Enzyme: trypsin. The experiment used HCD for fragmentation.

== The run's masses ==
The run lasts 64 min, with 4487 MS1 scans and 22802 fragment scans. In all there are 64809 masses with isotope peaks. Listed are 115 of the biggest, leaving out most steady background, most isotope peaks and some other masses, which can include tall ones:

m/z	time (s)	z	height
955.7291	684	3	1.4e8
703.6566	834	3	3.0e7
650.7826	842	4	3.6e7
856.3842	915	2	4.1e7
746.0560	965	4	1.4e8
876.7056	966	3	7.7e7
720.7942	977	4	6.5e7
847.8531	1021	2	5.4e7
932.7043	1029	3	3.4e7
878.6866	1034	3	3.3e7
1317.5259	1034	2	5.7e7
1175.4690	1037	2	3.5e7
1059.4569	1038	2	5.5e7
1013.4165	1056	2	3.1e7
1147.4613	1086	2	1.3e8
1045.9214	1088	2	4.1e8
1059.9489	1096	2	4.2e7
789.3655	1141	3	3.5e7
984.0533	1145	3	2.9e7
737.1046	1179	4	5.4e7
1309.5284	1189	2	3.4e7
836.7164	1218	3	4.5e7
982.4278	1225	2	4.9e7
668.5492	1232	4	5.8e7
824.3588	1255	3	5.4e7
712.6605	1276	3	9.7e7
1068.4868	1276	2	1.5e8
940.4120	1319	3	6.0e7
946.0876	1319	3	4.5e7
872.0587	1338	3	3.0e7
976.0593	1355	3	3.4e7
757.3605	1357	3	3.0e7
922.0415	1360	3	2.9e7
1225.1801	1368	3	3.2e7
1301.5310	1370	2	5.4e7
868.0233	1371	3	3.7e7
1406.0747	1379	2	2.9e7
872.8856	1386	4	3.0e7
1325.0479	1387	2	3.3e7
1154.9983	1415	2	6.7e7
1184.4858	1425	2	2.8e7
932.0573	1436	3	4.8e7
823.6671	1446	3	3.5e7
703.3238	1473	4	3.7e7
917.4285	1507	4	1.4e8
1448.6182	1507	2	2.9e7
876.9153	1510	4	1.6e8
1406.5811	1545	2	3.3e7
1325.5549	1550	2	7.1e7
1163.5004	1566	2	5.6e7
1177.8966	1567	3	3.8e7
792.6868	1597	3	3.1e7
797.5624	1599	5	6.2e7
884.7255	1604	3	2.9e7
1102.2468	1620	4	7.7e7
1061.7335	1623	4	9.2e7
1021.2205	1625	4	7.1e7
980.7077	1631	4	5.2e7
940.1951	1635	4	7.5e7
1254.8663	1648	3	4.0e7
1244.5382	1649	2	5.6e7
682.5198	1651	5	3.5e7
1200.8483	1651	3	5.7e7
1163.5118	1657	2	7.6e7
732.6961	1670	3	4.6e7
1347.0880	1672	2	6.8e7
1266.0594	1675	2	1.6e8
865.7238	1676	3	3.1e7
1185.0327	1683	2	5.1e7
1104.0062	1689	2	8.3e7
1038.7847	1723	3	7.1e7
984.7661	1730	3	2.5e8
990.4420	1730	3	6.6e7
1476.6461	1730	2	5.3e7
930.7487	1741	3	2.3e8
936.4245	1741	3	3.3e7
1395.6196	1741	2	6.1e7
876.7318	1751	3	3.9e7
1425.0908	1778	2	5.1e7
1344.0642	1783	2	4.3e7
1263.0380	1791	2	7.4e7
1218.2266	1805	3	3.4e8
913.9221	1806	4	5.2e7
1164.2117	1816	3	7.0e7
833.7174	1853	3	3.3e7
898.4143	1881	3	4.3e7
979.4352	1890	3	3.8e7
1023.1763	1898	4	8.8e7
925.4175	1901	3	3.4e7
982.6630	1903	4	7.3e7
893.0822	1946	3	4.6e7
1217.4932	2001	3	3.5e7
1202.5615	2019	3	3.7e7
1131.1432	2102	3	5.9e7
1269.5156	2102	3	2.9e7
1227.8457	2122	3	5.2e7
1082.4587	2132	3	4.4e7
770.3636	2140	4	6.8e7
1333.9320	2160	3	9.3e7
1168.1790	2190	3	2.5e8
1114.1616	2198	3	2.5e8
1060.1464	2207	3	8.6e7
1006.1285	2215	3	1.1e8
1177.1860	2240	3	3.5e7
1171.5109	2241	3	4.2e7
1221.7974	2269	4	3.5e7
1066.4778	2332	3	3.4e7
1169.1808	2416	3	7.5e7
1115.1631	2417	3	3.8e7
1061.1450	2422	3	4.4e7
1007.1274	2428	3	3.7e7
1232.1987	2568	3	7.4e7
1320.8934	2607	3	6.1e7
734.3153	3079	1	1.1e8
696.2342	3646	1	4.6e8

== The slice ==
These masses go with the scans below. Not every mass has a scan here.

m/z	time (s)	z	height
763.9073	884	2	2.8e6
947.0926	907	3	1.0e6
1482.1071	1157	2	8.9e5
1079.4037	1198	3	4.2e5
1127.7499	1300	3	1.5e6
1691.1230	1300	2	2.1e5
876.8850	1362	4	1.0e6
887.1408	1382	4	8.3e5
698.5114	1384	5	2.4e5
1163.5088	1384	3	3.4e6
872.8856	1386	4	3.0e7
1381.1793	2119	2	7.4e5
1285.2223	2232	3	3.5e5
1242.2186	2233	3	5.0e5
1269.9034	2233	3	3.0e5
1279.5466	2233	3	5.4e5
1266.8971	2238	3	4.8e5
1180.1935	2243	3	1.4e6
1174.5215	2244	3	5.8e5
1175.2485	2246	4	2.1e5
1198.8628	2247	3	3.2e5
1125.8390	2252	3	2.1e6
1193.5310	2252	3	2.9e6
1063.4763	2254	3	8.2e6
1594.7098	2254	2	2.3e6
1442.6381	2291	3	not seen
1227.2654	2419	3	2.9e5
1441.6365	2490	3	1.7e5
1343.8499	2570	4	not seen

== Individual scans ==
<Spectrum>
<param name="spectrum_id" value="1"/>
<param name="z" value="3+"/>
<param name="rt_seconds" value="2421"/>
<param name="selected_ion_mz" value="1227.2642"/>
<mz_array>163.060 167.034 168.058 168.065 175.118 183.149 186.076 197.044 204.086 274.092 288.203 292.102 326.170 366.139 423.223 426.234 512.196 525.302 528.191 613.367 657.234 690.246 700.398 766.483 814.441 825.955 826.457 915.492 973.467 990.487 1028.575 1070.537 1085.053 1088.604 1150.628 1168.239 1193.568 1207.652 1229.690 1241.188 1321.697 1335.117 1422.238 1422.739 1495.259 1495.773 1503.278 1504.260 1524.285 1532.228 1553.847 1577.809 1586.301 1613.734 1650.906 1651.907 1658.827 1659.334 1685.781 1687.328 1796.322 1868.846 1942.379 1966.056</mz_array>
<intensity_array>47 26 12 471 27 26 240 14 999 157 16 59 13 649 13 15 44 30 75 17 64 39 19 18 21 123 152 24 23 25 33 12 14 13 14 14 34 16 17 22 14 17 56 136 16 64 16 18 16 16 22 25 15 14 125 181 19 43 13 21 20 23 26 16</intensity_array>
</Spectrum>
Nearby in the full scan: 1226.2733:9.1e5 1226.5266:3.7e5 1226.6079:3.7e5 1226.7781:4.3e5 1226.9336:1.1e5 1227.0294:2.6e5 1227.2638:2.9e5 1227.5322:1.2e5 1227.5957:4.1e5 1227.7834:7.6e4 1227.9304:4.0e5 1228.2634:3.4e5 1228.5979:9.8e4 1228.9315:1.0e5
Fragment ions:
m/z 175.118: y1 +R
m/z 288.203: y2 +L
m/z 613.367: y5 +PVE
m/z 700.398: y6 +S
m/z 814.441: y7 +N
m/z 915.492: y8 +T
m/z 1028.575: y9 +L
m/z 1553.847: y14
m/z 1650.906: y15 +P
m/z 825.955: y15(2+)
m/z 990.487: b9
m/z 973.467: b9-NH3
m/z 168.065: HexNAc-2H2O oxonium
m/z 186.076: HexNAc-H2O oxonium
m/z 204.086: HexNAc oxonium
m/z 366.139: HexHexNAc oxonium
m/z 512.196: HexHexNAcFuc oxonium
m/z 528.191: Hex2HexNAc oxonium
m/z 1422.238: Y1(2+)
m/z 1495.259: Y1+Fuc(2+)
m/z 326.170: internal PEV
m/z 423.223: internal VPPE
m/z 426.234: internal PITN
m/z 525.302: internal PITNV
m/z 826.457: y15(2+) iso1
m/z 1422.739: Y1(2+) iso1
m/z 1651.907: y15 iso1
Putative peptide: SNYTPITNVPPEVTVLTNSPVELR plus an N-glycan near 1038 Da; its composition is open, taking the precursor as the M+1 isotope peak
Posterior probability: 90%
Could also be: -

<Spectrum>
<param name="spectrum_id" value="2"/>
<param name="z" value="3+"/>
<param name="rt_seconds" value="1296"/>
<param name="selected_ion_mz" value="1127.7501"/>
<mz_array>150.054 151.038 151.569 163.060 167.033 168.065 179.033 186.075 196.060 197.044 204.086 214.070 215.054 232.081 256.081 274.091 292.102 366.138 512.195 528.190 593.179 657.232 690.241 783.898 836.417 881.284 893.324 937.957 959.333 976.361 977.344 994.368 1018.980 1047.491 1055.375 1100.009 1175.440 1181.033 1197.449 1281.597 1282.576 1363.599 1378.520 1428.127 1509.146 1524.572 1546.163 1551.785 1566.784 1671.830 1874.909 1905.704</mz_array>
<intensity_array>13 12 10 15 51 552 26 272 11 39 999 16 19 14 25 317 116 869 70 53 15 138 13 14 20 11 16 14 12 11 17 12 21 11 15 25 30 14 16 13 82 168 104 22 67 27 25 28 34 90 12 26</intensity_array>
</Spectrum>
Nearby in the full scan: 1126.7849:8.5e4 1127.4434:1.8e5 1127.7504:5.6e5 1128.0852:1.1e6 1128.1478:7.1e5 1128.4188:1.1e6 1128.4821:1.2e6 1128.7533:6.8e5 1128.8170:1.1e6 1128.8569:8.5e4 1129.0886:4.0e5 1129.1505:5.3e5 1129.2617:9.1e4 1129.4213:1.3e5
Fragment ions:
m/z 593.179: b5
m/z 881.284: b8 +SNS
m/z 994.368: b9 +I
m/z 976.361: b9-H2O
m/z 977.344: b9-NH3
m/z 168.065: HexNAc-2H2O oxonium
m/z 186.075: HexNAc-H2O oxonium
m/z 204.086: HexNAc oxonium
m/z 274.091: NeuAc-H2O oxonium
m/z 292.102: NeuAc oxonium
m/z 366.138: HexHexNAc oxonium
m/z 512.195: HexHexNAcFuc oxonium
m/z 528.190: Hex2HexNAc oxonium
m/z 657.232: HexHexNAcNeuAc oxonium
m/z 1175.440: Y0
m/z 1378.520: Y1
m/z 1524.572: Y1+Fuc
m/z 1905.704: Y4
Putative peptide: ASC[Carbamidomethyl]NC[Carbamidomethyl]SNSIY plus an N-glycan near 2206 Da; its composition is open
Posterior probability: 90%
Could also be: -

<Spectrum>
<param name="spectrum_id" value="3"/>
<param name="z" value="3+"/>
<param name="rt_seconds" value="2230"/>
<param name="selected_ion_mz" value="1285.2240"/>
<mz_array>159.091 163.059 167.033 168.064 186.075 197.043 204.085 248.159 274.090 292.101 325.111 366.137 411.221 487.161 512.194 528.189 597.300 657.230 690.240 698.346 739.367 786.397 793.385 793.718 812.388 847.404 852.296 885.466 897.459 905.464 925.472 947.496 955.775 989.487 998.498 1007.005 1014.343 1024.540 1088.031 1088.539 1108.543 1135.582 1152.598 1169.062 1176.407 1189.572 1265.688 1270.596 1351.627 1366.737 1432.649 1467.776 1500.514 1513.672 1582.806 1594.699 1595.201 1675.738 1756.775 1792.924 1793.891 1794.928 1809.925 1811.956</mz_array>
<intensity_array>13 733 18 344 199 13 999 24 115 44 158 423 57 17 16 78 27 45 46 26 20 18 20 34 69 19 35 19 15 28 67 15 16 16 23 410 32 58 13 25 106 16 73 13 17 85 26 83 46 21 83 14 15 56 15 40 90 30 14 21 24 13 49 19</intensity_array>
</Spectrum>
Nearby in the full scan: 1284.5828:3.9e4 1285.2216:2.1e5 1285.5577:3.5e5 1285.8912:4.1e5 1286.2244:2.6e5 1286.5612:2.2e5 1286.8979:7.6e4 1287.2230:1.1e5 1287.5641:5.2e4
Fragment ions:
m/z 248.159: y2 +TK
m/z 411.221: y3 +Y
m/z 597.300: y4 +W
m/z 698.346: y5 +T
m/z 812.388: y6 +N
m/z 925.472: y7 +L
m/z 1024.540: y8 +V
m/z 1152.598: y9 +Q
m/z 1265.688: y10 +L
m/z 1366.737: y11 +T
m/z 1467.776: y12 +T
m/z 1582.806: y13 +D
m/z 786.397: b7
m/z 885.466: b8 +V
m/z 168.064: HexNAc-2H2O oxonium
m/z 186.075: HexNAc-H2O oxonium
m/z 204.085: HexNAc oxonium
m/z 274.090: NeuAc-H2O oxonium
m/z 292.101: NeuAc oxonium
m/z 366.137: HexHexNAc oxonium
m/z 512.194: HexHexNAcFuc oxonium
m/z 528.189: Hex2HexNAc oxonium
m/z 657.230: HexHexNAcNeuAc oxonium
m/z 739.367: Y2(3+)
m/z 793.385: Y3(3+)
m/z 847.404: Y4(3+)
m/z 905.464: Y0(2+)
m/z 1007.005: Y1(2+)
m/z 1108.543: Y2(2+)
m/z 1189.572: Y3(2+)
m/z 1270.596: Y4(2+)
m/z 1351.627: Y5(2+)
m/z 1809.925: Y0
m/z 159.091: W immonium
m/z 793.718: Y3(3+) iso1
Putative peptide: LNDTTLQVLNTWYTK carrying about 2044 Da of N-glycan of unsettled composition
Posterior probability: 90%
Could also be: -

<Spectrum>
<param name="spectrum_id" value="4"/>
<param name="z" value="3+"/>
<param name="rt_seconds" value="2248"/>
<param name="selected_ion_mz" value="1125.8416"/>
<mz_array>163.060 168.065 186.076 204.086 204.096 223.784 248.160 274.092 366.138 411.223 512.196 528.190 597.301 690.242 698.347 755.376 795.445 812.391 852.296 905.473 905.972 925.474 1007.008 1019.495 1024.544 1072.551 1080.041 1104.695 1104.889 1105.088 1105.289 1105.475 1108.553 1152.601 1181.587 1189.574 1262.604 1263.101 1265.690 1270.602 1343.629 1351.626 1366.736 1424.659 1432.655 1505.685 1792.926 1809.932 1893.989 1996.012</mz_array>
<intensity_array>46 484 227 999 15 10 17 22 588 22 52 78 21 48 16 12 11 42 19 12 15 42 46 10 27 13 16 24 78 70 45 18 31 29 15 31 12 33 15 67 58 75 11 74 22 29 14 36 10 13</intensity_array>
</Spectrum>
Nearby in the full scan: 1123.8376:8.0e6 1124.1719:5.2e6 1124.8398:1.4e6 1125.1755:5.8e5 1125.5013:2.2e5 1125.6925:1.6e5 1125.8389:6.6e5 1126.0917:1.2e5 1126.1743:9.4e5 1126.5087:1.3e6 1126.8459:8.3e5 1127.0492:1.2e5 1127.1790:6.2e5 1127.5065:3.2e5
Fragment ions:
m/z 248.160: y2 +TK
m/z 411.223: y3 +Y
m/z 597.301: y4 +W
m/z 698.347: y5 +T
m/z 812.391: y6 +N
m/z 925.474: y7 +L
m/z 1024.544: y8 +V
m/z 1152.601: y9 +Q
m/z 1265.690: y10 +L
m/z 1366.736: y11 +T
m/z 168.065: HexNAc-2H2O oxonium
m/z 186.076: HexNAc-H2O oxonium
m/z 204.086: HexNAc oxonium
m/z 366.138: HexHexNAc oxonium
m/z 512.196: HexHexNAcFuc oxonium
m/z 528.190: Hex2HexNAc oxonium
m/z 905.473: Y0(2+)
m/z 1007.008: Y1(2+)
m/z 1080.041: Y1+Fuc(2+)
m/z 1108.553: Y2(2+)
m/z 1181.587: Y2+Fuc(2+)
m/z 1189.574: Y3(2+)
m/z 1270.602: Y4(2+)
m/z 1351.626: Y5(2+)
m/z 1809.932: Y0
m/z 905.972: Y0(2+) iso1
Putative peptide: LN[Glycan:HexNAc3Hex5Fuc1]DTTLQVLNTWYTK
Posterior probability: 90%
Could also be: -

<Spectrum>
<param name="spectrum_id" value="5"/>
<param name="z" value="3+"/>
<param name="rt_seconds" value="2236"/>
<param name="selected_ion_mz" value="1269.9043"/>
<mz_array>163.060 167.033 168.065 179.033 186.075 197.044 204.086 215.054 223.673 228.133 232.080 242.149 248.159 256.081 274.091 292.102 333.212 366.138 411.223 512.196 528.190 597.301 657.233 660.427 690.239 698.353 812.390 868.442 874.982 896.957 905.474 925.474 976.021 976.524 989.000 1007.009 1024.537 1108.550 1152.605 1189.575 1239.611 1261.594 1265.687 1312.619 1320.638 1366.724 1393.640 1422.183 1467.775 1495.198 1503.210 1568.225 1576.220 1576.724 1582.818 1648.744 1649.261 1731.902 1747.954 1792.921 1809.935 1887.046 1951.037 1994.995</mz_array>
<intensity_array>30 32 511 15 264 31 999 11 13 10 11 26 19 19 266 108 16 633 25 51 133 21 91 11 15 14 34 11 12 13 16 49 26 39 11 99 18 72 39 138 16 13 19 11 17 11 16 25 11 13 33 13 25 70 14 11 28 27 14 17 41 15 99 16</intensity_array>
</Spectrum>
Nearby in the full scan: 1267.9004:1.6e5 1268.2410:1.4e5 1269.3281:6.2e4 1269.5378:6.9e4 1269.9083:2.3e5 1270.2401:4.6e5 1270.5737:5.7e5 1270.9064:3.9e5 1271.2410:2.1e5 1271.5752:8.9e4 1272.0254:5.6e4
Fragment ions:
m/z 248.159: y2 +TK
m/z 411.223: y3 +Y
m/z 597.301: y4 +W
m/z 698.353: y5 +T
m/z 812.390: y6 +N
m/z 925.474: y7 +L
m/z 1024.537: y8 +V
m/z 1152.605: y9 +Q
m/z 1265.687: y10 +L
m/z 1366.724: y11 +T
m/z 1467.775: y12 +T
m/z 1582.818: y13 +D
m/z 228.133: b2 +LN
m/z 868.442: b8-NH3
m/z 168.065: HexNAc-2H2O oxonium
m/z 186.075: HexNAc-H2O oxonium
m/z 204.086: HexNAc oxonium
m/z 366.138: HexHexNAc oxonium
m/z 512.196: HexHexNAcFuc oxonium
m/z 528.190: Hex2HexNAc oxonium
m/z 905.474: Y0(2+)
m/z 1007.009: Y1(2+)
m/z 1108.550: Y2(2+)
m/z 1189.575: Y3(2+)
m/z 1809.935: Y0
m/z 242.149: internal LQ
Putative peptide: LNDTTLQVLNTWYTK plus an N-glycan near 1997 Da; its composition is open, taking the precursor as the M+1 isotope peak
Posterior probability: 90%
Could also be: -

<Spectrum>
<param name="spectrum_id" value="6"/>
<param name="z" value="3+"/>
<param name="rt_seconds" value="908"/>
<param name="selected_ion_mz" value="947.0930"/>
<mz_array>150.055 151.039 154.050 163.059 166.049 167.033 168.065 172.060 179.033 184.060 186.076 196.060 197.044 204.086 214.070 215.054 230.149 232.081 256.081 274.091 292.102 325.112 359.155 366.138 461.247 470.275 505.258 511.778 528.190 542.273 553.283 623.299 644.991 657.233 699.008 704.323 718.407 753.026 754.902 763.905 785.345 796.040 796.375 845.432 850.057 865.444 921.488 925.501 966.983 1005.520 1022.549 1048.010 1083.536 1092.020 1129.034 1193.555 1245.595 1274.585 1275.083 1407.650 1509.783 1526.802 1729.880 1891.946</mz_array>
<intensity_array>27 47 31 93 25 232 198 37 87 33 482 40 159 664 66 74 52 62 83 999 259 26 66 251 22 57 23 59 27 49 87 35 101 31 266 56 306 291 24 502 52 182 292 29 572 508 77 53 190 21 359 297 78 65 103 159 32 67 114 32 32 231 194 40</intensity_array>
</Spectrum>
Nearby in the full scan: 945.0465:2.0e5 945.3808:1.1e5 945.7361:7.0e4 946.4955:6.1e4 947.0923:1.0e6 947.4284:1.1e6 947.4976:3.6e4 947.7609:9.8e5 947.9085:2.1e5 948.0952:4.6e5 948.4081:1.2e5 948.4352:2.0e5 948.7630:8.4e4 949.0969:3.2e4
Fragment ions: -
Putative peptide: none found

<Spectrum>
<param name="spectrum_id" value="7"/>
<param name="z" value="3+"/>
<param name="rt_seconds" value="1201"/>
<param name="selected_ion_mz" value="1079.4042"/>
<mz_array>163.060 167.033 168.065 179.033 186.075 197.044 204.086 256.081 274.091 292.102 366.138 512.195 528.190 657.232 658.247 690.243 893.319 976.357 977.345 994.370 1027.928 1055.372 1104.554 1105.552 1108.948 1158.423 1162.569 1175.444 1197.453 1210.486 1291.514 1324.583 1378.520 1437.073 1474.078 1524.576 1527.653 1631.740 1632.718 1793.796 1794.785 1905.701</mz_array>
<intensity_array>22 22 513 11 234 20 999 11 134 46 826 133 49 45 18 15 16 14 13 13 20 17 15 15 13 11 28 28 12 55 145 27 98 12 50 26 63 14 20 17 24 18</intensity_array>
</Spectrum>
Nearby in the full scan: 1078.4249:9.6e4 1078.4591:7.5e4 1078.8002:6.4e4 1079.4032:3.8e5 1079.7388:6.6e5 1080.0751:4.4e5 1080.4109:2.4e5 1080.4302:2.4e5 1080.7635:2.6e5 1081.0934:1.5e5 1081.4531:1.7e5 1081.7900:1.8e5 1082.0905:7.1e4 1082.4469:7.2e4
Fragment ions: -
Putative peptide: no peptide assigned

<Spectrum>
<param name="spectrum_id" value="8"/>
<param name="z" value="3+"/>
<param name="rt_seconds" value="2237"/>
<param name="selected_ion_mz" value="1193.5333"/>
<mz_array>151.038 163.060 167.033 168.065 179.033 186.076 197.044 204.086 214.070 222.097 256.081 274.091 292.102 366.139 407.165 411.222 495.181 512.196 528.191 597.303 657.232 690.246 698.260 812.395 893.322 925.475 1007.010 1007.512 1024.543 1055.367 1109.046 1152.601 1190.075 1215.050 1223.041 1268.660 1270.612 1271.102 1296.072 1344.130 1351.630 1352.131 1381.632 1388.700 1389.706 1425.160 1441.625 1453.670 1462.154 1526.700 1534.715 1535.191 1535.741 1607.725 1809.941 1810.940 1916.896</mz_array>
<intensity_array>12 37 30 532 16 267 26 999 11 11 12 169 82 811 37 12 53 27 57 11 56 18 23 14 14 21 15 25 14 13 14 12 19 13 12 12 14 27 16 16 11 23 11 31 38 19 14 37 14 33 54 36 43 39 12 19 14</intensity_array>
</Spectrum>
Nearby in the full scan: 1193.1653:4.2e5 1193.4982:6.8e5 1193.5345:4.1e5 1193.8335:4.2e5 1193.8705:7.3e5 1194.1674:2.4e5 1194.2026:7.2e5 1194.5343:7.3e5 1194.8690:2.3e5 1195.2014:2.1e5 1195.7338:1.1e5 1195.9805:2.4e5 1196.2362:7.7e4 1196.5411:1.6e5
Fragment ions:
m/z 411.222: y3 +YTK
m/z 597.303: y4 +W
m/z 812.395: y6 +NT
m/z 925.475: y7 +L
m/z 1024.543: y8 +V
m/z 1152.601: y9 +Q
m/z 1007.512: y8-NH3
m/z 168.065: HexNAc-2H2O oxonium
m/z 186.076: HexNAc-H2O oxonium
m/z 204.086: HexNAc oxonium
m/z 366.139: HexHexNAc oxonium
m/z 512.196: HexHexNAcFuc oxonium
m/z 528.191: Hex2HexNAc oxonium
m/z 1007.010: Y1(2+)
m/z 1270.612: Y4(2+)
m/z 1351.630: Y5(2+)
m/z 1809.941: Y0
m/z 1352.131: Y5(2+) iso1
m/z 1810.940: Y0 iso1
Putative peptide: LNDTTLQVLNTWYTK plus an N-glycan near 1769 Da; its composition is open
Posterior probability: 90%
Could also be: -

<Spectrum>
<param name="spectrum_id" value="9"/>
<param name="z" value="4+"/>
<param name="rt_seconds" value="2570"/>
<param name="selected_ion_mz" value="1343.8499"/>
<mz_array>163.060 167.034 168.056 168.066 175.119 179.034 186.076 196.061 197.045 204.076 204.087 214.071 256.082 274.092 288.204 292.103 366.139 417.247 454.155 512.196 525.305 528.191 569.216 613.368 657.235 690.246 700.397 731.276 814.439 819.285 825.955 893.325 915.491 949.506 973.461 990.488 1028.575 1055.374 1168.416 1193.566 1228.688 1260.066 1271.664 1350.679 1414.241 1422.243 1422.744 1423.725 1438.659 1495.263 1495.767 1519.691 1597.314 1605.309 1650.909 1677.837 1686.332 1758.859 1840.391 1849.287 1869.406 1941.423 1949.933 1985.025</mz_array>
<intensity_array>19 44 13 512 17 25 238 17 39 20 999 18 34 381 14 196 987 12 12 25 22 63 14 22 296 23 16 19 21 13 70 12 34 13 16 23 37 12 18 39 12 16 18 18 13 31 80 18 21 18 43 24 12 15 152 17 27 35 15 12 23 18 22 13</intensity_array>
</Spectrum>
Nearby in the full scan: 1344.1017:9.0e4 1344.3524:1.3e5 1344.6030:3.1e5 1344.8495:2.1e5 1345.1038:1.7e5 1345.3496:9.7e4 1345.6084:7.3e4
Fragment ions: -
Putative peptide: no reliable match

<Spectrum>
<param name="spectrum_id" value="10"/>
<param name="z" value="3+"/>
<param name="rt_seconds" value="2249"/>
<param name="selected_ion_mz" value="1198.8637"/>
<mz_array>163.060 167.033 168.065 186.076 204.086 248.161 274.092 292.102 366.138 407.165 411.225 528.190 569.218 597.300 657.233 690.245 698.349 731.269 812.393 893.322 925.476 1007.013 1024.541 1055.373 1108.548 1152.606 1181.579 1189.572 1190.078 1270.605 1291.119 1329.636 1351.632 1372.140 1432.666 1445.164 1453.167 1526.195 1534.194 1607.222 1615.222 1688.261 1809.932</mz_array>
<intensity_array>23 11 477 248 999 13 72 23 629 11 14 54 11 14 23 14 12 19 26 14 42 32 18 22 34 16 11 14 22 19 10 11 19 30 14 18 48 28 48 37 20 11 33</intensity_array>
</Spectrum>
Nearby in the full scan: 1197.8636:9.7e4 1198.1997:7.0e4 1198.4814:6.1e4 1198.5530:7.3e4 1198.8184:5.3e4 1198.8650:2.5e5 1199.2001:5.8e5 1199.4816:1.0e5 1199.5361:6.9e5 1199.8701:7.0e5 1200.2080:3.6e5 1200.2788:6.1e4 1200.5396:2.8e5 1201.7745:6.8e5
Fragment ions:
m/z 248.161: y2 +TK
m/z 411.225: y3 +Y
m/z 597.300: y4 +W
m/z 698.349: y5 +T
m/z 812.393: y6 +N
m/z 925.476: y7 +L
m/z 1024.541: y8 +V
m/z 1152.606: y9 +Q
m/z 168.065: HexNAc-2H2O oxonium
m/z 186.076: HexNAc-H2O oxonium
m/z 204.086: HexNAc oxonium
m/z 366.138: HexHexNAc oxonium
m/z 528.190: Hex2HexNAc oxonium
m/z 1007.013: Y1(2+)
m/z 1108.548: Y2(2+)
m/z 1189.572: Y3(2+)
m/z 1270.605: Y4(2+)
m/z 1351.632: Y5(2+)
m/z 1809.932: Y0
m/z 1190.078: Y3(2+) iso1
Putative peptide: LNDTTLQVLNTWYTK plus an N-glycan near 1785 Da; its composition is open
Posterior probability: 90%
Could also be: -

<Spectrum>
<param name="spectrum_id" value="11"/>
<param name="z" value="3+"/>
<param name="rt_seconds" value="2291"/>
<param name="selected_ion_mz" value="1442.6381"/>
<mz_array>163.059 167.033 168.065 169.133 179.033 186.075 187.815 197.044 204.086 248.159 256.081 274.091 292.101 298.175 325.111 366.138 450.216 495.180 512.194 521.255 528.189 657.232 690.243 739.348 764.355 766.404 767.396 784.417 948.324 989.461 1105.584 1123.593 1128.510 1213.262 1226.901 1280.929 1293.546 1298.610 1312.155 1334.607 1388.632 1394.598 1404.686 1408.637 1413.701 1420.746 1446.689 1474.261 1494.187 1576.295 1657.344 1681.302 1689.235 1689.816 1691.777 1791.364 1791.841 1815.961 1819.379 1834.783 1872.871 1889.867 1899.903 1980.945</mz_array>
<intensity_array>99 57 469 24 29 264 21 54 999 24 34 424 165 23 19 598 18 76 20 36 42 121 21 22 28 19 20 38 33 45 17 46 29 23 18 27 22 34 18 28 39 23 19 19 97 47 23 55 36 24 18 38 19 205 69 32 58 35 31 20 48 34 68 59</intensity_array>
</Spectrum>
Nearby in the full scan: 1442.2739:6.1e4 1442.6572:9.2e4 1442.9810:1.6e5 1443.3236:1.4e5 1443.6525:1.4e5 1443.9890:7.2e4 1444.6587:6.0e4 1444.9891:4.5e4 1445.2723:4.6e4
Fragment ions: -
Putative peptide: unassigned

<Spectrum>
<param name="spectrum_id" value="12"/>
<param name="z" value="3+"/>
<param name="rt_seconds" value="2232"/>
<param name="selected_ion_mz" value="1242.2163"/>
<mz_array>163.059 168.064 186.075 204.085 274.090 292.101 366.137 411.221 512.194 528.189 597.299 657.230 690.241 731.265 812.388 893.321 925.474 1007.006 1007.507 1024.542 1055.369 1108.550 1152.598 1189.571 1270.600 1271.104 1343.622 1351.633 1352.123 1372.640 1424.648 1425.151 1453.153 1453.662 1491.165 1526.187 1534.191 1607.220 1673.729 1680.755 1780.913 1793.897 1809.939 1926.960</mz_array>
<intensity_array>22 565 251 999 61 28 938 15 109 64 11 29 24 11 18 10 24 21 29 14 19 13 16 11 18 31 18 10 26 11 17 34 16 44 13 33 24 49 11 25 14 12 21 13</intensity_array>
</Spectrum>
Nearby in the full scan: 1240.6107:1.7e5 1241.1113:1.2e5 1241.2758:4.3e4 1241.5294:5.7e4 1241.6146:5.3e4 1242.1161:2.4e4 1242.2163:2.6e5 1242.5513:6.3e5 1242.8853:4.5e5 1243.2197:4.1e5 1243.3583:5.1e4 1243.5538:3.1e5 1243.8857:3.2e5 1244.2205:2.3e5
Fragment ions:
m/z 411.221: y3 +YTK
m/z 597.299: y4 +W
m/z 812.388: y6 +NT
m/z 925.474: y7 +L
m/z 1024.542: y8 +V
m/z 1152.598: y9 +Q
m/z 1007.507: y8-NH3
m/z 168.064: HexNAc-2H2O oxonium
m/z 186.075: HexNAc-H2O oxonium
m/z 204.085: HexNAc oxonium
m/z 366.137: HexHexNAc oxonium
m/z 512.194: HexHexNAcFuc oxonium
m/z 528.189: Hex2HexNAc oxonium
m/z 1007.006: Y1(2+)
m/z 1108.550: Y2(2+)
m/z 1189.571: Y3(2+)
m/z 1270.600: Y4(2+)
m/z 1351.633: Y5(2+)
m/z 1809.939: Y0
m/z 1271.104: Y4(2+) iso1
Putative peptide: LNDTTLQVLNTWYTK carrying about 1915 Da of N-glycan of unsettled composition
Posterior probability: 90%
Could also be: -

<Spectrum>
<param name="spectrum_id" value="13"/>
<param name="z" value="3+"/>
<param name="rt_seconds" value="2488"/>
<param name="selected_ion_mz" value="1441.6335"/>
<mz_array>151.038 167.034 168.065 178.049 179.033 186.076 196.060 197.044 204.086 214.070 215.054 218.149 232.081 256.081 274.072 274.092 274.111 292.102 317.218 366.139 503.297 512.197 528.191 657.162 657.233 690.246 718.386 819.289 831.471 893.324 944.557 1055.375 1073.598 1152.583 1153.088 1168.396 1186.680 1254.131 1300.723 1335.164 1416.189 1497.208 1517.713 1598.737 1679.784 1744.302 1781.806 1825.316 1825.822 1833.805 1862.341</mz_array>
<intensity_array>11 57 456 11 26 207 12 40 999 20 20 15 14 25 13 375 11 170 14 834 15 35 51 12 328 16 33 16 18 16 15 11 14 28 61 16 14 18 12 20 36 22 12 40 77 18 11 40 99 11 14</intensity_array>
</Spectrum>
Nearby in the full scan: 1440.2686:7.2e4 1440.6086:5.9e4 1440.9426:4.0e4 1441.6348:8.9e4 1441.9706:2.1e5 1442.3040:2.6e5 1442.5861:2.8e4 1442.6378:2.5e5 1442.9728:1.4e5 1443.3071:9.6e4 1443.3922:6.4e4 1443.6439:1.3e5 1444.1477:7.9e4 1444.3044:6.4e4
Fragment ions:
m/z 218.149: y2 +AK
m/z 317.218: y3 +V
m/z 503.297: y4 +W
m/z 718.386: y6 +NT
m/z 831.471: y7 +I
m/z 944.557: y8 +L
m/z 1073.598: y9 +E
m/z 1186.680: y10 +L
m/z 1300.723: y11 +N
m/z 168.065: HexNAc-2H2O oxonium
m/z 186.076: HexNAc-H2O oxonium
m/z 204.086: HexNAc oxonium
m/z 274.092: NeuAc-H2O oxonium
m/z 292.102: NeuAc oxonium
m/z 366.139: HexHexNAc oxonium
m/z 512.197: HexHexNAcFuc oxonium
m/z 528.191: Hex2HexNAc oxonium
m/z 657.233: HexHexNAcNeuAc oxonium
m/z 1152.583: Y1(2+)
m/z 1254.131: Y2(2+)
m/z 1335.164: Y3(2+)
m/z 1416.189: Y4(2+)
m/z 1497.208: Y5(2+)
m/z 1153.088: Y1(2+) iso1
Putative peptide: VLSN[Glycan:HexNAc4Hex6Fuc1NeuAc1]NSDANLELINTWVAK
Posterior probability: 90%
Could also be: -

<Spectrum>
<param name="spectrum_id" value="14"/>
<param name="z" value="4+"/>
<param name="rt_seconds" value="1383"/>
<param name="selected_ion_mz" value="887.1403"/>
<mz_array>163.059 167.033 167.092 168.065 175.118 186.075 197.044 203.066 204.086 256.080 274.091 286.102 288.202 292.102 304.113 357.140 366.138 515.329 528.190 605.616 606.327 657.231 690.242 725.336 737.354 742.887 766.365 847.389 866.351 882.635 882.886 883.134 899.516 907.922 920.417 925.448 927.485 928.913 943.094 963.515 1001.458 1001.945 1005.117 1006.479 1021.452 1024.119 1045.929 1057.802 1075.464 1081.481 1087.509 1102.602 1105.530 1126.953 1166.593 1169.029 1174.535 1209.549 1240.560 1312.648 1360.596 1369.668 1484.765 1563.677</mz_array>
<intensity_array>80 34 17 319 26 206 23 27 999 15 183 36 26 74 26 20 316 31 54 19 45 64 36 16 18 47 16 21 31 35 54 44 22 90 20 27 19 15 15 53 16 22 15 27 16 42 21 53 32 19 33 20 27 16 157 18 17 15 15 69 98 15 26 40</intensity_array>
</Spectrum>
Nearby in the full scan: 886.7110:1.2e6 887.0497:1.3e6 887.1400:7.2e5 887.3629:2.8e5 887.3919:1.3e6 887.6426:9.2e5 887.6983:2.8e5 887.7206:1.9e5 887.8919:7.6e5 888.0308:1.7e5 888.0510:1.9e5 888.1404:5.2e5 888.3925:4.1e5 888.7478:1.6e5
Fragment ions:
m/z 175.118: y1 +R
m/z 288.202: y2 +I
m/z 515.329: y4 +LN
m/z 927.485: y8
m/z 606.327: y10(2+) +QR
m/z 907.922: y16(2+)
m/z 605.616: y16(3+)
m/z 1209.549: y22(2+)
m/z 943.094: y26(3+)
m/z 1005.117: y28(3+) +GE
m/z 1024.119: y29(3+) +G
m/z 1057.802: y30(3+) +T
m/z 1081.481: y31(3+) +A
m/z 203.066: b2 +SD
m/z 304.113: b3 +T
m/z 866.351: b18(2+)
m/z 286.102: b3-H2O
m/z 357.140: b4-H2O
m/z 882.635: prec-H2O(4+)
m/z 882.886: prec-NH3(4+)
m/z 883.134: prec-NH3(4+) iso1
Putative peptide: SDTATGGESAGH[Carbamidomethyl]ATSSQEPSGC[Carbamidomethyl]SDQRPAEDLNIR
Posterior probability: 25%
Could also be: SDTATGGE[Carbamidomethyl]SAGHATSSQEPSGC[Carbamidomethyl]SDQRPAEDLNIR (10%)
Same sequence; the site is what is uncertain.

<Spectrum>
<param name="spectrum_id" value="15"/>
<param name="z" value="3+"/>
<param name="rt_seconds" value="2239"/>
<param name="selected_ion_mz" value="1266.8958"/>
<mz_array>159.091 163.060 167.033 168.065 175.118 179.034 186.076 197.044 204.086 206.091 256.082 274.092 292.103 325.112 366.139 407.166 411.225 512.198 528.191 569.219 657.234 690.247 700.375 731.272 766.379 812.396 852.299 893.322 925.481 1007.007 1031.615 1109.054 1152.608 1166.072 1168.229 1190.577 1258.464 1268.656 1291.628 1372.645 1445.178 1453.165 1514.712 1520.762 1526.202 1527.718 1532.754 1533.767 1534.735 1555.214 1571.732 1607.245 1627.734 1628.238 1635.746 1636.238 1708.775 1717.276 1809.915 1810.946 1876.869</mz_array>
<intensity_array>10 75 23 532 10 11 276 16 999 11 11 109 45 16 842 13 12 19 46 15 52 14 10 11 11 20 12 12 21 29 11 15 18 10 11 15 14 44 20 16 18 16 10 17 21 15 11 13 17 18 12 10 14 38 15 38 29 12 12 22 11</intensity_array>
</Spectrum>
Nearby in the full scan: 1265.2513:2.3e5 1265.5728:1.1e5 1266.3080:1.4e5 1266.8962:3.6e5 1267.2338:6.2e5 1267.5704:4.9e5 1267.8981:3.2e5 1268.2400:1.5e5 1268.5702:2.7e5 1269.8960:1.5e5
Fragment ions:
m/z 411.225: y3 +YTK
m/z 812.396: y6 +NTW
m/z 925.481: y7 +L
m/z 1152.608: y9 +QV
m/z 168.065: HexNAc-2H2O oxonium
m/z 186.076: HexNAc-H2O oxonium
m/z 204.086: HexNAc oxonium
m/z 366.139: HexHexNAc oxonium
m/z 528.191: Hex2HexNAc oxonium
m/z 1007.007: Y1(2+)
m/z 1809.915: Y0
m/z 159.091: W immonium
Putative peptide: LNDTTLQVLNTWYTK with an N-glycan of about 1988 Da, composition not settled, taking the precursor as the M+1 isotope peak
Posterior probability: 90%
Could also be: -

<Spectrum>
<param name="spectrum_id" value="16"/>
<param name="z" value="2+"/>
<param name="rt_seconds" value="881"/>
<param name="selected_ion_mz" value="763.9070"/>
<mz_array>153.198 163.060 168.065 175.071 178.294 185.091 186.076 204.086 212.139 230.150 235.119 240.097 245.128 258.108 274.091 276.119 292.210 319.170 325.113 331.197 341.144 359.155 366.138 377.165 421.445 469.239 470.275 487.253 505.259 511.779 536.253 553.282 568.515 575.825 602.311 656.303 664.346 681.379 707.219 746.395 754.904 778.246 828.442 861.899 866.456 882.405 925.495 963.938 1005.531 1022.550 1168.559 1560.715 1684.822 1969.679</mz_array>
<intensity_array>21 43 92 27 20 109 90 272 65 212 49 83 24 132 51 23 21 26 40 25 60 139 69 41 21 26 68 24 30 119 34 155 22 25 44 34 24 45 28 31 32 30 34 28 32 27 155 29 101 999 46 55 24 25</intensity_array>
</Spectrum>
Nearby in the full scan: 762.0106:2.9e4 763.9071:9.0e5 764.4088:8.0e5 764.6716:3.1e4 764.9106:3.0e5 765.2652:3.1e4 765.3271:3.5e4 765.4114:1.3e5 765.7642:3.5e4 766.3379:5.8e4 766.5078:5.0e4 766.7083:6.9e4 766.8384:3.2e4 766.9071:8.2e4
Fragment ions:
m/z 319.170: y3 +GSR
m/z 553.282: y5 +PH
m/z 681.379: y6 +K
m/z 828.442: y7 +F
m/z 925.495: y8 +P
m/z 1022.550: y9 +P
m/z 511.779: y9(2+)
m/z 575.825: y10(2+) +K
m/z 175.071: b2 +SS
m/z 276.119: b3 +T
m/z 377.165: b4 +T
m/z 505.259: b5 +K
m/z 602.311: b6 +P
m/z 536.253: y5-NH3
m/z 664.346: y6-NH3
m/z 1005.531: y9-NH3
m/z 258.108: b3-H2O
m/z 359.155: b4-H2O
m/z 487.253: b5-H2O
m/z 754.904: prec-H2O(2+)
m/z 212.139: internal TK-H2O
m/z 230.150: internal TK
m/z 235.119: internal PH
m/z 245.128: internal PF
m/z 331.197: internal TTK
m/z 470.275: internal KPPF
Putative peptide: SSTTKPPFKPHGSR
Posterior probability: 99%
Could also be: -

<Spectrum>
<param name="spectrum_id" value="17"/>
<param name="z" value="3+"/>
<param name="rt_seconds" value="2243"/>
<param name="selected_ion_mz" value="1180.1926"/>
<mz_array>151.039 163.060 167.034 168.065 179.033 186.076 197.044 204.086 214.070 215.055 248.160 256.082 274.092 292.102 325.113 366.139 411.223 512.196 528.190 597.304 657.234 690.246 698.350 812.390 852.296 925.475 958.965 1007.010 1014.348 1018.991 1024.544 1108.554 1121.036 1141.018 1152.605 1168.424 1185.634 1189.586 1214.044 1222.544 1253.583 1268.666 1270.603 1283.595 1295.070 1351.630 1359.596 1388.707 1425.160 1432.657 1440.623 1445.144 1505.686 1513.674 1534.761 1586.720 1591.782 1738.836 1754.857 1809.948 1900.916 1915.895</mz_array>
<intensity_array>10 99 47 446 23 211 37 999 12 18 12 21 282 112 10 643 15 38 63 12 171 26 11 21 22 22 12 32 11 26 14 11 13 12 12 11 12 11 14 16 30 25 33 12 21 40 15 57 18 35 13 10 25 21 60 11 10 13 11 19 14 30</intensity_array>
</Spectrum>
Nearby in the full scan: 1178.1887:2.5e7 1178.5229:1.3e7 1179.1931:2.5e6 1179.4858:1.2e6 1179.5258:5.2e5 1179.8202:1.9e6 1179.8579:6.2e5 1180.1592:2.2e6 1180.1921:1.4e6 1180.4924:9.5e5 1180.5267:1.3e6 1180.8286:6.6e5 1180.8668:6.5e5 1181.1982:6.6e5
Fragment ions:
m/z 248.160: y2 +TK
m/z 411.223: y3 +Y
m/z 597.304: y4 +W
m/z 698.350: y5 +T
m/z 812.390: y6 +N
m/z 925.475: y7 +L
m/z 1024.544: y8 +V
m/z 1152.605: y9 +Q
m/z 168.065: HexNAc-2H2O oxonium
m/z 186.076: HexNAc-H2O oxonium
m/z 204.086: HexNAc oxonium
m/z 366.139: HexHexNAc oxonium
m/z 512.196: HexHexNAcFuc oxonium
m/z 528.190: Hex2HexNAc oxonium
m/z 1007.010: Y1(2+)
m/z 1108.554: Y2(2+)
m/z 1189.586: Y3(2+)
m/z 1270.603: Y4(2+)
m/z 1351.630: Y5(2+)
m/z 1809.948: Y0
Putative peptide: LNDTTLQVLNTWYTK carrying about 1728 Da of N-glycan of unsettled composition, taking the precursor as the M+1 isotope peak
Posterior probability: 90%
Could also be: -

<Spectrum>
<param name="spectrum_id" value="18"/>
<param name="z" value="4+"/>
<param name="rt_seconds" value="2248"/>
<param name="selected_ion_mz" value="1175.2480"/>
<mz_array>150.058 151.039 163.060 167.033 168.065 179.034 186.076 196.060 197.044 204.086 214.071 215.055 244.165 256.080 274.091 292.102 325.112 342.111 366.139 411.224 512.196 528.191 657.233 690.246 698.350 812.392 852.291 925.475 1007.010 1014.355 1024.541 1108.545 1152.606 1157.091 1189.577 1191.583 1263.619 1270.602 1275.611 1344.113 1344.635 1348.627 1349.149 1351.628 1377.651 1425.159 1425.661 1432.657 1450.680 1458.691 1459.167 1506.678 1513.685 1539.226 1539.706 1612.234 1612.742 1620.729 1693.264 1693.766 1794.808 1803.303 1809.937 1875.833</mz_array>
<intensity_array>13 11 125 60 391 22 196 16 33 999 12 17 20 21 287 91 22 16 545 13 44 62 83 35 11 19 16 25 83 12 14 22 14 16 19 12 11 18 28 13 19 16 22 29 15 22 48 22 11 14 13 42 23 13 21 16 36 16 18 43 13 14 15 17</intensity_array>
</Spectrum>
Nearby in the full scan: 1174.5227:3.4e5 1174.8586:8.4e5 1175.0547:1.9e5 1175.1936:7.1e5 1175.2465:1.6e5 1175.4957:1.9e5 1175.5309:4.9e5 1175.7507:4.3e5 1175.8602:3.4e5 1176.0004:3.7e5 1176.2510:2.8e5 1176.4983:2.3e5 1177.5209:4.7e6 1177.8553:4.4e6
Fragment ions:
m/z 411.224: y3 +YTK
m/z 698.350: y5 +TW
m/z 812.392: y6 +N
m/z 925.475: y7 +L
m/z 1024.541: y8 +V
m/z 1152.606: y9 +Q
m/z 168.065: HexNAc-2H2O oxonium
m/z 186.076: HexNAc-H2O oxonium
m/z 204.086: HexNAc oxonium
m/z 274.091: NeuAc-H2O oxonium
m/z 292.102: NeuAc oxonium
m/z 366.139: HexHexNAc oxonium
m/z 512.196: HexHexNAcFuc oxonium
m/z 528.191: Hex2HexNAc oxonium
m/z 657.233: HexHexNAcNeuAc oxonium
m/z 1007.010: Y1(2+)
m/z 1108.545: Y2(2+)
m/z 1189.577: Y3(2+)
m/z 1270.602: Y4(2+)
m/z 1351.628: Y5(2+)
m/z 1809.937: Y0
Putative peptide: LNDTTLQVLNTWYTK with an N-glycan of about 2887 Da, composition not settled, taking the precursor as the M+1 isotope peak
Posterior probability: 90%
Could also be: -

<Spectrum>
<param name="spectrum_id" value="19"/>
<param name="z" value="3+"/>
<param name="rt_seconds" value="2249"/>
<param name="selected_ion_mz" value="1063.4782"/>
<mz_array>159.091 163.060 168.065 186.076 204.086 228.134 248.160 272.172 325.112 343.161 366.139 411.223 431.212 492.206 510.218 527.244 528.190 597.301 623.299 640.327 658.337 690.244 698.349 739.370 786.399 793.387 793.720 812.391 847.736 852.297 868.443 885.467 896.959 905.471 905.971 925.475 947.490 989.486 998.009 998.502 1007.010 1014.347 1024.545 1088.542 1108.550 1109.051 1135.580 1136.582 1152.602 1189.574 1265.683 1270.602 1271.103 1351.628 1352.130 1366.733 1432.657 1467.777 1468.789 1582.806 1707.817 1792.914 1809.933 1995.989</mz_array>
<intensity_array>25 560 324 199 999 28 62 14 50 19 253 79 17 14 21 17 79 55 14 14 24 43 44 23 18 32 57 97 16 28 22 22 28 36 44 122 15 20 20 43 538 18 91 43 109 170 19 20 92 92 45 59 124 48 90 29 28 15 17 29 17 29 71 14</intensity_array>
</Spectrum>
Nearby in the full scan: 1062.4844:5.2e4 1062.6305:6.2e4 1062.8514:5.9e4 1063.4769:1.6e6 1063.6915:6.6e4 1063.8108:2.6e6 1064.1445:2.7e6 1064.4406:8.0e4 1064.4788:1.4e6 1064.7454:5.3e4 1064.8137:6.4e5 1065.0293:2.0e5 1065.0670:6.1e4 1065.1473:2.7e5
Fragment ions:
m/z 248.160: y2 +TK
m/z 411.223: y3 +Y
m/z 597.301: y4 +W
m/z 698.349: y5 +T
m/z 812.391: y6 +N
m/z 925.475: y7 +L
m/z 1024.545: y8 +V
m/z 1152.602: y9 +Q
m/z 1265.683: y10 +L
m/z 1366.733: y11 +T
m/z 1467.777: y12 +T
m/z 1582.806: y13 +D
m/z 228.134: b2 +LN
m/z 343.161: b3 +D
m/z 658.337: b6 +TTL
m/z 786.399: b7 +Q
m/z 885.467: b8 +V
m/z 1135.580: y9-NH3
m/z 527.244: b5-H2O
m/z 640.327: b6-H2O
m/z 868.443: b8-NH3
m/z 168.065: HexNAc-2H2O oxonium
m/z 186.076: HexNAc-H2O oxonium
m/z 204.086: HexNAc oxonium
m/z 366.139: HexHexNAc oxonium
m/z 528.190: Hex2HexNAc oxonium
m/z 739.370: Y2(3+)
m/z 793.387: Y3(3+)
m/z 905.471: Y0(2+)
m/z 1007.010: Y1(2+)
m/z 1108.550: Y2(2+)
m/z 1189.574: Y3(2+)
m/z 1270.602: Y4(2+)
m/z 1351.628: Y5(2+)
m/z 1809.933: Y0
m/z 431.212: internal DTTL
m/z 159.091: W immonium
m/z 793.720: Y3(3+) iso1
m/z 905.971: Y0(2+) iso1
m/z 1109.051: Y2(2+) iso1
m/z 1136.582: y9-NH3 iso1
m/z 1271.103: Y4(2+) iso1
m/z 1352.130: Y5(2+) iso1
m/z 1468.789: y12 iso1
Putative peptide: LN[Glycan:HexNAc2Hex6]DTTLQVLNTWYTK
Posterior probability: 90%
Could also be: -

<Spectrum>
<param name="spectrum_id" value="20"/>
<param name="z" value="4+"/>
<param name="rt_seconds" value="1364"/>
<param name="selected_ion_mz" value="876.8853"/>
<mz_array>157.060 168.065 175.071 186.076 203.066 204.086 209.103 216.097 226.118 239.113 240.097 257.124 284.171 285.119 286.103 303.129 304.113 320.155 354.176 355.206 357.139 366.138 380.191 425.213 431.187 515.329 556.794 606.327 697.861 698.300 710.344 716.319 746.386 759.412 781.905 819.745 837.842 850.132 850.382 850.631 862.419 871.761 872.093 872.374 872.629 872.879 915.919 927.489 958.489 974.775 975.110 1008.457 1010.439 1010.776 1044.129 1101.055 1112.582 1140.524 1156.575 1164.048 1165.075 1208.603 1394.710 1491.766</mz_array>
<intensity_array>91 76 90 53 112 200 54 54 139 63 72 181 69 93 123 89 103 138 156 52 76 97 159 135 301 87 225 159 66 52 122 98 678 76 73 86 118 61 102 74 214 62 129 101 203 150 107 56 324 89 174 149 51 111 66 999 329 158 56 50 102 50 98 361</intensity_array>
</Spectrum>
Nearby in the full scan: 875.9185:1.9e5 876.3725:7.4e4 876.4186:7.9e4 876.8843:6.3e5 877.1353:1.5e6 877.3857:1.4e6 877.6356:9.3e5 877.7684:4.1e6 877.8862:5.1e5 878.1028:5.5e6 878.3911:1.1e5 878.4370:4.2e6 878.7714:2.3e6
Fragment ions:
m/z 515.329: y4
m/z 927.489: y8
m/z 606.327: y10(2+) +QR
m/z 915.919: y16(2+)
m/z 1010.439: y29(3+)
m/z 1044.129: y30(3+) +T
m/z 203.066: b2 +SD
m/z 304.113: b3 +T
m/z 837.842: b18(2+)
m/z 850.382: y15-H2O(2+)
m/z 286.103: b3-H2O
m/z 357.139: b4-H2O
m/z 175.071: a2
m/z 872.374: prec-H2O(4+)
m/z 872.629: prec-NH3(4+)
m/z 872.879: prec-NH3(4+) iso1
m/z 1010.776: y29(3+) iso1
Putative peptide: SDTATGGESAGHATSSQEP[Oxidation]SGC[Carbamidomethyl]SDQRPAEDLNIR
Posterior probability: 35%
Could also be: -

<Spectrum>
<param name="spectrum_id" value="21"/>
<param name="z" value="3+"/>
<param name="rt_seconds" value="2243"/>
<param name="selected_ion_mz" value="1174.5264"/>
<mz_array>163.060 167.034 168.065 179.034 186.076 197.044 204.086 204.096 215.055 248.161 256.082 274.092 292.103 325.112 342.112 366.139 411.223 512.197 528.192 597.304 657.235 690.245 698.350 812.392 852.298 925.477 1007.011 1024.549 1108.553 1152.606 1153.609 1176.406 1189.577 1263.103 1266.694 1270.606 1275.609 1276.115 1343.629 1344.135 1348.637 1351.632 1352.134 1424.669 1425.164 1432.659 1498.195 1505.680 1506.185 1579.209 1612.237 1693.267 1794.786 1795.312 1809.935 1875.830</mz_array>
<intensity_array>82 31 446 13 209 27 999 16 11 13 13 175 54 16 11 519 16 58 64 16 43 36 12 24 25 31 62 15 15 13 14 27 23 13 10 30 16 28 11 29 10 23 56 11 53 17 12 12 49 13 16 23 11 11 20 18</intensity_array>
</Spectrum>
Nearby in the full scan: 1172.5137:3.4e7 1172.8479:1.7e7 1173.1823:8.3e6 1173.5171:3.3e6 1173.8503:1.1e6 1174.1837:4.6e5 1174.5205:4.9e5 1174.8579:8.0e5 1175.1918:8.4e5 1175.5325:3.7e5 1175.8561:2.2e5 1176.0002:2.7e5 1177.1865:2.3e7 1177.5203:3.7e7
Fragment ions:
m/z 248.161: y2 +TK
m/z 411.223: y3 +Y
m/z 597.304: y4 +W
m/z 698.350: y5 +T
m/z 812.392: y6 +N
m/z 925.477: y7 +L
m/z 1024.549: y8 +V
m/z 1152.606: y9 +Q
m/z 168.065: HexNAc-2H2O oxonium
m/z 186.076: HexNAc-H2O oxonium
m/z 204.086: HexNAc oxonium
m/z 366.139: HexHexNAc oxonium
m/z 512.197: HexHexNAcFuc oxonium
m/z 528.192: Hex2HexNAc oxonium
m/z 1007.011: Y1(2+)
m/z 1108.553: Y2(2+)
m/z 1189.577: Y3(2+)
m/z 1270.606: Y4(2+)
m/z 1351.632: Y5(2+)
m/z 1809.935: Y0
m/z 1153.609: y9 iso1
m/z 1352.134: Y5(2+) iso1
Putative peptide: LNDTTLQVLNTWYTK carrying about 1712 Da of N-glycan of unsettled composition
Posterior probability: 90%
Could also be: -

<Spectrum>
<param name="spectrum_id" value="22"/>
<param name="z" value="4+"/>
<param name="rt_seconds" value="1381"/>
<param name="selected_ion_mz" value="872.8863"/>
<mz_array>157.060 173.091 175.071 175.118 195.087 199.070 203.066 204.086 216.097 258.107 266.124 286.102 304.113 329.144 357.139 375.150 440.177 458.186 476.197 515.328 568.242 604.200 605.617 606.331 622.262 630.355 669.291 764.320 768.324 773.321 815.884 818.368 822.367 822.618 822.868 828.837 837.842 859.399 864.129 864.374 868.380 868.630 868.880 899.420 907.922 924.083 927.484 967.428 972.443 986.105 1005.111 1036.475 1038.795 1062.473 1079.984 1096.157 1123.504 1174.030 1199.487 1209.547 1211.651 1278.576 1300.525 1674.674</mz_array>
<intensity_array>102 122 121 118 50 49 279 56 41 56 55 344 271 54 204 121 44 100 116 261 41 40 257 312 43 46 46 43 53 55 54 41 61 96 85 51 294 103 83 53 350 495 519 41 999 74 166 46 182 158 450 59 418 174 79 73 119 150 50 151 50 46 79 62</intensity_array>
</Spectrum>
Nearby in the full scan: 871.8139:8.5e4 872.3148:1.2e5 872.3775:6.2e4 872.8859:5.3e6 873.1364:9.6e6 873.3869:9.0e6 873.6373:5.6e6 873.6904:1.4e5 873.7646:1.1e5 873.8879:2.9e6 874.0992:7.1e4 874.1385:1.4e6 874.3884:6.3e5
Fragment ions:
m/z 175.118: y1 +R
m/z 515.328: y4 +LNI
m/z 630.355: y5 +D
m/z 927.484: y8 +PAE
m/z 1211.651: y10 +QR
m/z 606.331: y10(2+)
m/z 815.884: y14(2+)
m/z 859.399: y15(2+) +S
m/z 907.922: y16(2+) +P
m/z 605.617: y16(3+)
m/z 972.443: y17(2+) +E
m/z 1036.475: y18(2+) +Q
m/z 1079.984: y19(2+) +S
m/z 1123.504: y20(2+) +S
m/z 1174.030: y21(2+) +T
m/z 1209.547: y22(2+) +A
m/z 924.083: y26(3+)
m/z 986.105: y28(3+) +GE
m/z 1005.111: y29(3+) +G
m/z 1038.795: y30(3+) +T
m/z 1062.473: y31(3+) +A
m/z 1096.157: y32(3+) +T
m/z 822.367: y32(4+)
m/z 203.066: b2 +SD
m/z 304.113: b3 +T
m/z 375.150: b4 +A
m/z 476.197: b5 +T
m/z 622.262: b14(2+)
m/z 773.321: b17(2+) +SSQ
m/z 1674.674: b18 +E
m/z 837.842: b18(2+)
m/z 286.102: b3-H2O
m/z 357.139: b4-H2O
m/z 458.186: b5-H2O
m/z 764.320: b17-H2O(2+)
m/z 828.837: b18-H2O(2+)
m/z 175.071: a2
m/z 868.380: prec-H2O(4+)
m/z 868.630: prec-NH3(4+)
m/z 173.091: internal TA
m/z 195.087: internal GH
m/z 216.097: internal SQ
m/z 258.107: internal QE
m/z 266.124: internal AGH
m/z 604.200: internal PSGC[Carbamidomethyl]SD
m/z 822.618: y32(4+) iso1
m/z 822.868: y32(4+) iso2
m/z 868.880: prec-NH3(4+) iso1
Putative peptide: SDTATGGESAGHATSSQEPSGC[Carbamidomethyl]SDQRPAEDLNIR
Posterior probability: 99%
Could also be: -

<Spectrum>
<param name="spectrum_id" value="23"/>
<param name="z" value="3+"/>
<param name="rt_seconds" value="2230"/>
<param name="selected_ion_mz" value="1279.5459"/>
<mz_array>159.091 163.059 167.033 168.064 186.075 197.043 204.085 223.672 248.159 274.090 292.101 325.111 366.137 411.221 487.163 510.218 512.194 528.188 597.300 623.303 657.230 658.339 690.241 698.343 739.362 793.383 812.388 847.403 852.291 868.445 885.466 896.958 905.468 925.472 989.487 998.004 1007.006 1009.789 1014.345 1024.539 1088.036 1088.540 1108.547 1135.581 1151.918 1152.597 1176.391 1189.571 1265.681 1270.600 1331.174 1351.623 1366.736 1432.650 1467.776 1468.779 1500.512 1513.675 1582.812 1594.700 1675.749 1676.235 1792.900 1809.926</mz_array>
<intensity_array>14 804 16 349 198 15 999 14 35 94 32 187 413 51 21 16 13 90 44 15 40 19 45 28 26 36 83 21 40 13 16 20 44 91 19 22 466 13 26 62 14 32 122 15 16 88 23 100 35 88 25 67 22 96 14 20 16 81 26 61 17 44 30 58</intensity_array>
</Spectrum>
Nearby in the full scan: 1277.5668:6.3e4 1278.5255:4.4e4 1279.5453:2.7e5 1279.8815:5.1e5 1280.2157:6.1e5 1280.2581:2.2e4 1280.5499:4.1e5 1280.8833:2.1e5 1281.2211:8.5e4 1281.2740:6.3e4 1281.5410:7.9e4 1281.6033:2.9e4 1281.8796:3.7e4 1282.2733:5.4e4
Fragment ions:
m/z 248.159: y2 +TK
m/z 411.221: y3 +Y
m/z 597.300: y4 +W
m/z 698.343: y5 +T
m/z 812.388: y6 +N
m/z 925.472: y7 +L
m/z 1024.539: y8 +V
m/z 1152.597: y9 +Q
m/z 1265.681: y10 +L
m/z 1366.736: y11 +T
m/z 1467.776: y12 +T
m/z 1582.812: y13 +D
m/z 658.339: b6
m/z 885.466: b8 +QV
m/z 1135.581: y9-NH3
m/z 168.064: HexNAc-2H2O oxonium
m/z 186.075: HexNAc-H2O oxonium
m/z 204.085: HexNAc oxonium
m/z 366.137: HexHexNAc oxonium
m/z 528.188: Hex2HexNAc oxonium
m/z 739.362: Y2(3+)
m/z 793.383: Y3(3+)
m/z 847.403: Y4(3+)
m/z 905.468: Y0(2+)
m/z 1007.006: Y1(2+)
m/z 1108.547: Y2(2+)
m/z 1189.571: Y3(2+)
m/z 1270.600: Y4(2+)
m/z 1351.623: Y5(2+)
m/z 1809.926: Y0
m/z 159.091: W immonium
m/z 1468.779: y12 iso1
Putative peptide: LNDTTLQVLNTWYTK with an N-glycan of about 2027 Da, composition not settled
Posterior probability: 90%
Could also be: -

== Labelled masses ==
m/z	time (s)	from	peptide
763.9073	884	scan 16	SSTTKPPFKPHGSR
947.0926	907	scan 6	no label
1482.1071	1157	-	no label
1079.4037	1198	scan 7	no label
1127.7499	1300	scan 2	ASC[Carbamidomethyl]NC[Carbamidomethyl]SNSIY, glycosylated (about 2206 Da of glycan, composition uncertain)
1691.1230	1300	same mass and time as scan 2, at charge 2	ASC[Carbamidomethyl]NC[Carbamidomethyl]SNSIY carrying about 2206 Da of N-glycan of unsettled composition
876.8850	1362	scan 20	SDTATGGESAGHATSSQEP[Oxidation]SGC[Carbamidomethyl]SDQRPAEDLNIR (only a guess)
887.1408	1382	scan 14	SDTATGGESAGH[Carbamidomethyl]ATSSQEPSGC[Carbamidomethyl]SDQRPAEDLNIR (only a guess)
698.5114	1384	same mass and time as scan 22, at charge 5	SDTATGGESAGHATSSQEPSGC[Carbamidomethyl]SDQRPAEDLNIR
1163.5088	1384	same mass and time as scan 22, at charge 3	SDTATGGESAGHATSSQEPSGC[Carbamidomethyl]SDQRPAEDLNIR
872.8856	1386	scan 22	SDTATGGESAGHATSSQEPSGC[Carbamidomethyl]SDQRPAEDLNIR
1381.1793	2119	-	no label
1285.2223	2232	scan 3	LNDTTLQVLNTWYTK with an N-glycan of about 2044 Da, composition not settled
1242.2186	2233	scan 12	LNDTTLQVLNTWYTK with an N-glycan of about 1915 Da, composition not settled
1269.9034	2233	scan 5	LNDTTLQVLNTWYTK, glycosylated (about 1997 Da of glycan, composition uncertain), taking the precursor as the M+1 isotope peak
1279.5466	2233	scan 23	LNDTTLQVLNTWYTK with an N-glycan of about 2027 Da, composition not settled
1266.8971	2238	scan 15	LNDTTLQVLNTWYTK plus an N-glycan near 1988 Da; its composition is open, taking the precursor as the M+1 isotope peak
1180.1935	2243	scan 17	LNDTTLQVLNTWYTK with an N-glycan of about 1728 Da, composition not settled, taking the precursor as the M+1 isotope peak
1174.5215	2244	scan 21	LNDTTLQVLNTWYTK, glycosylated (about 1712 Da of glycan, composition uncertain)
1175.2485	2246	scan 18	LNDTTLQVLNTWYTK with an N-glycan of about 2887 Da, composition not settled, taking the precursor as the M+1 isotope peak
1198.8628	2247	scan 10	LNDTTLQVLNTWYTK, glycosylated (about 1785 Da of glycan, composition uncertain)
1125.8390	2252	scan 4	LN[Glycan:HexNAc3Hex5Fuc1]DTTLQVLNTWYTK
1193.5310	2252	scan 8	LNDTTLQVLNTWYTK carrying about 1769 Da of N-glycan of unsettled composition
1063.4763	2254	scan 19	LN[Glycan:HexNAc2Hex6]DTTLQVLNTWYTK
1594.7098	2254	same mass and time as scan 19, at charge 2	LN[Glycan:HexNAc2Hex6]DTTLQVLNTWYTK
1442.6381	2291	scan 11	no label
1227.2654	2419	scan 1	SNYTPITNVPPEVTVLTNSPVELR plus an N-glycan near 1038 Da; its composition is open, taking the precursor as the M+1 isotope peak
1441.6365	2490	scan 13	VLSN[Glycan:HexNAc4Hex6Fuc1NeuAc1]NSDANLELINTWVAK
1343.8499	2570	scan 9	no label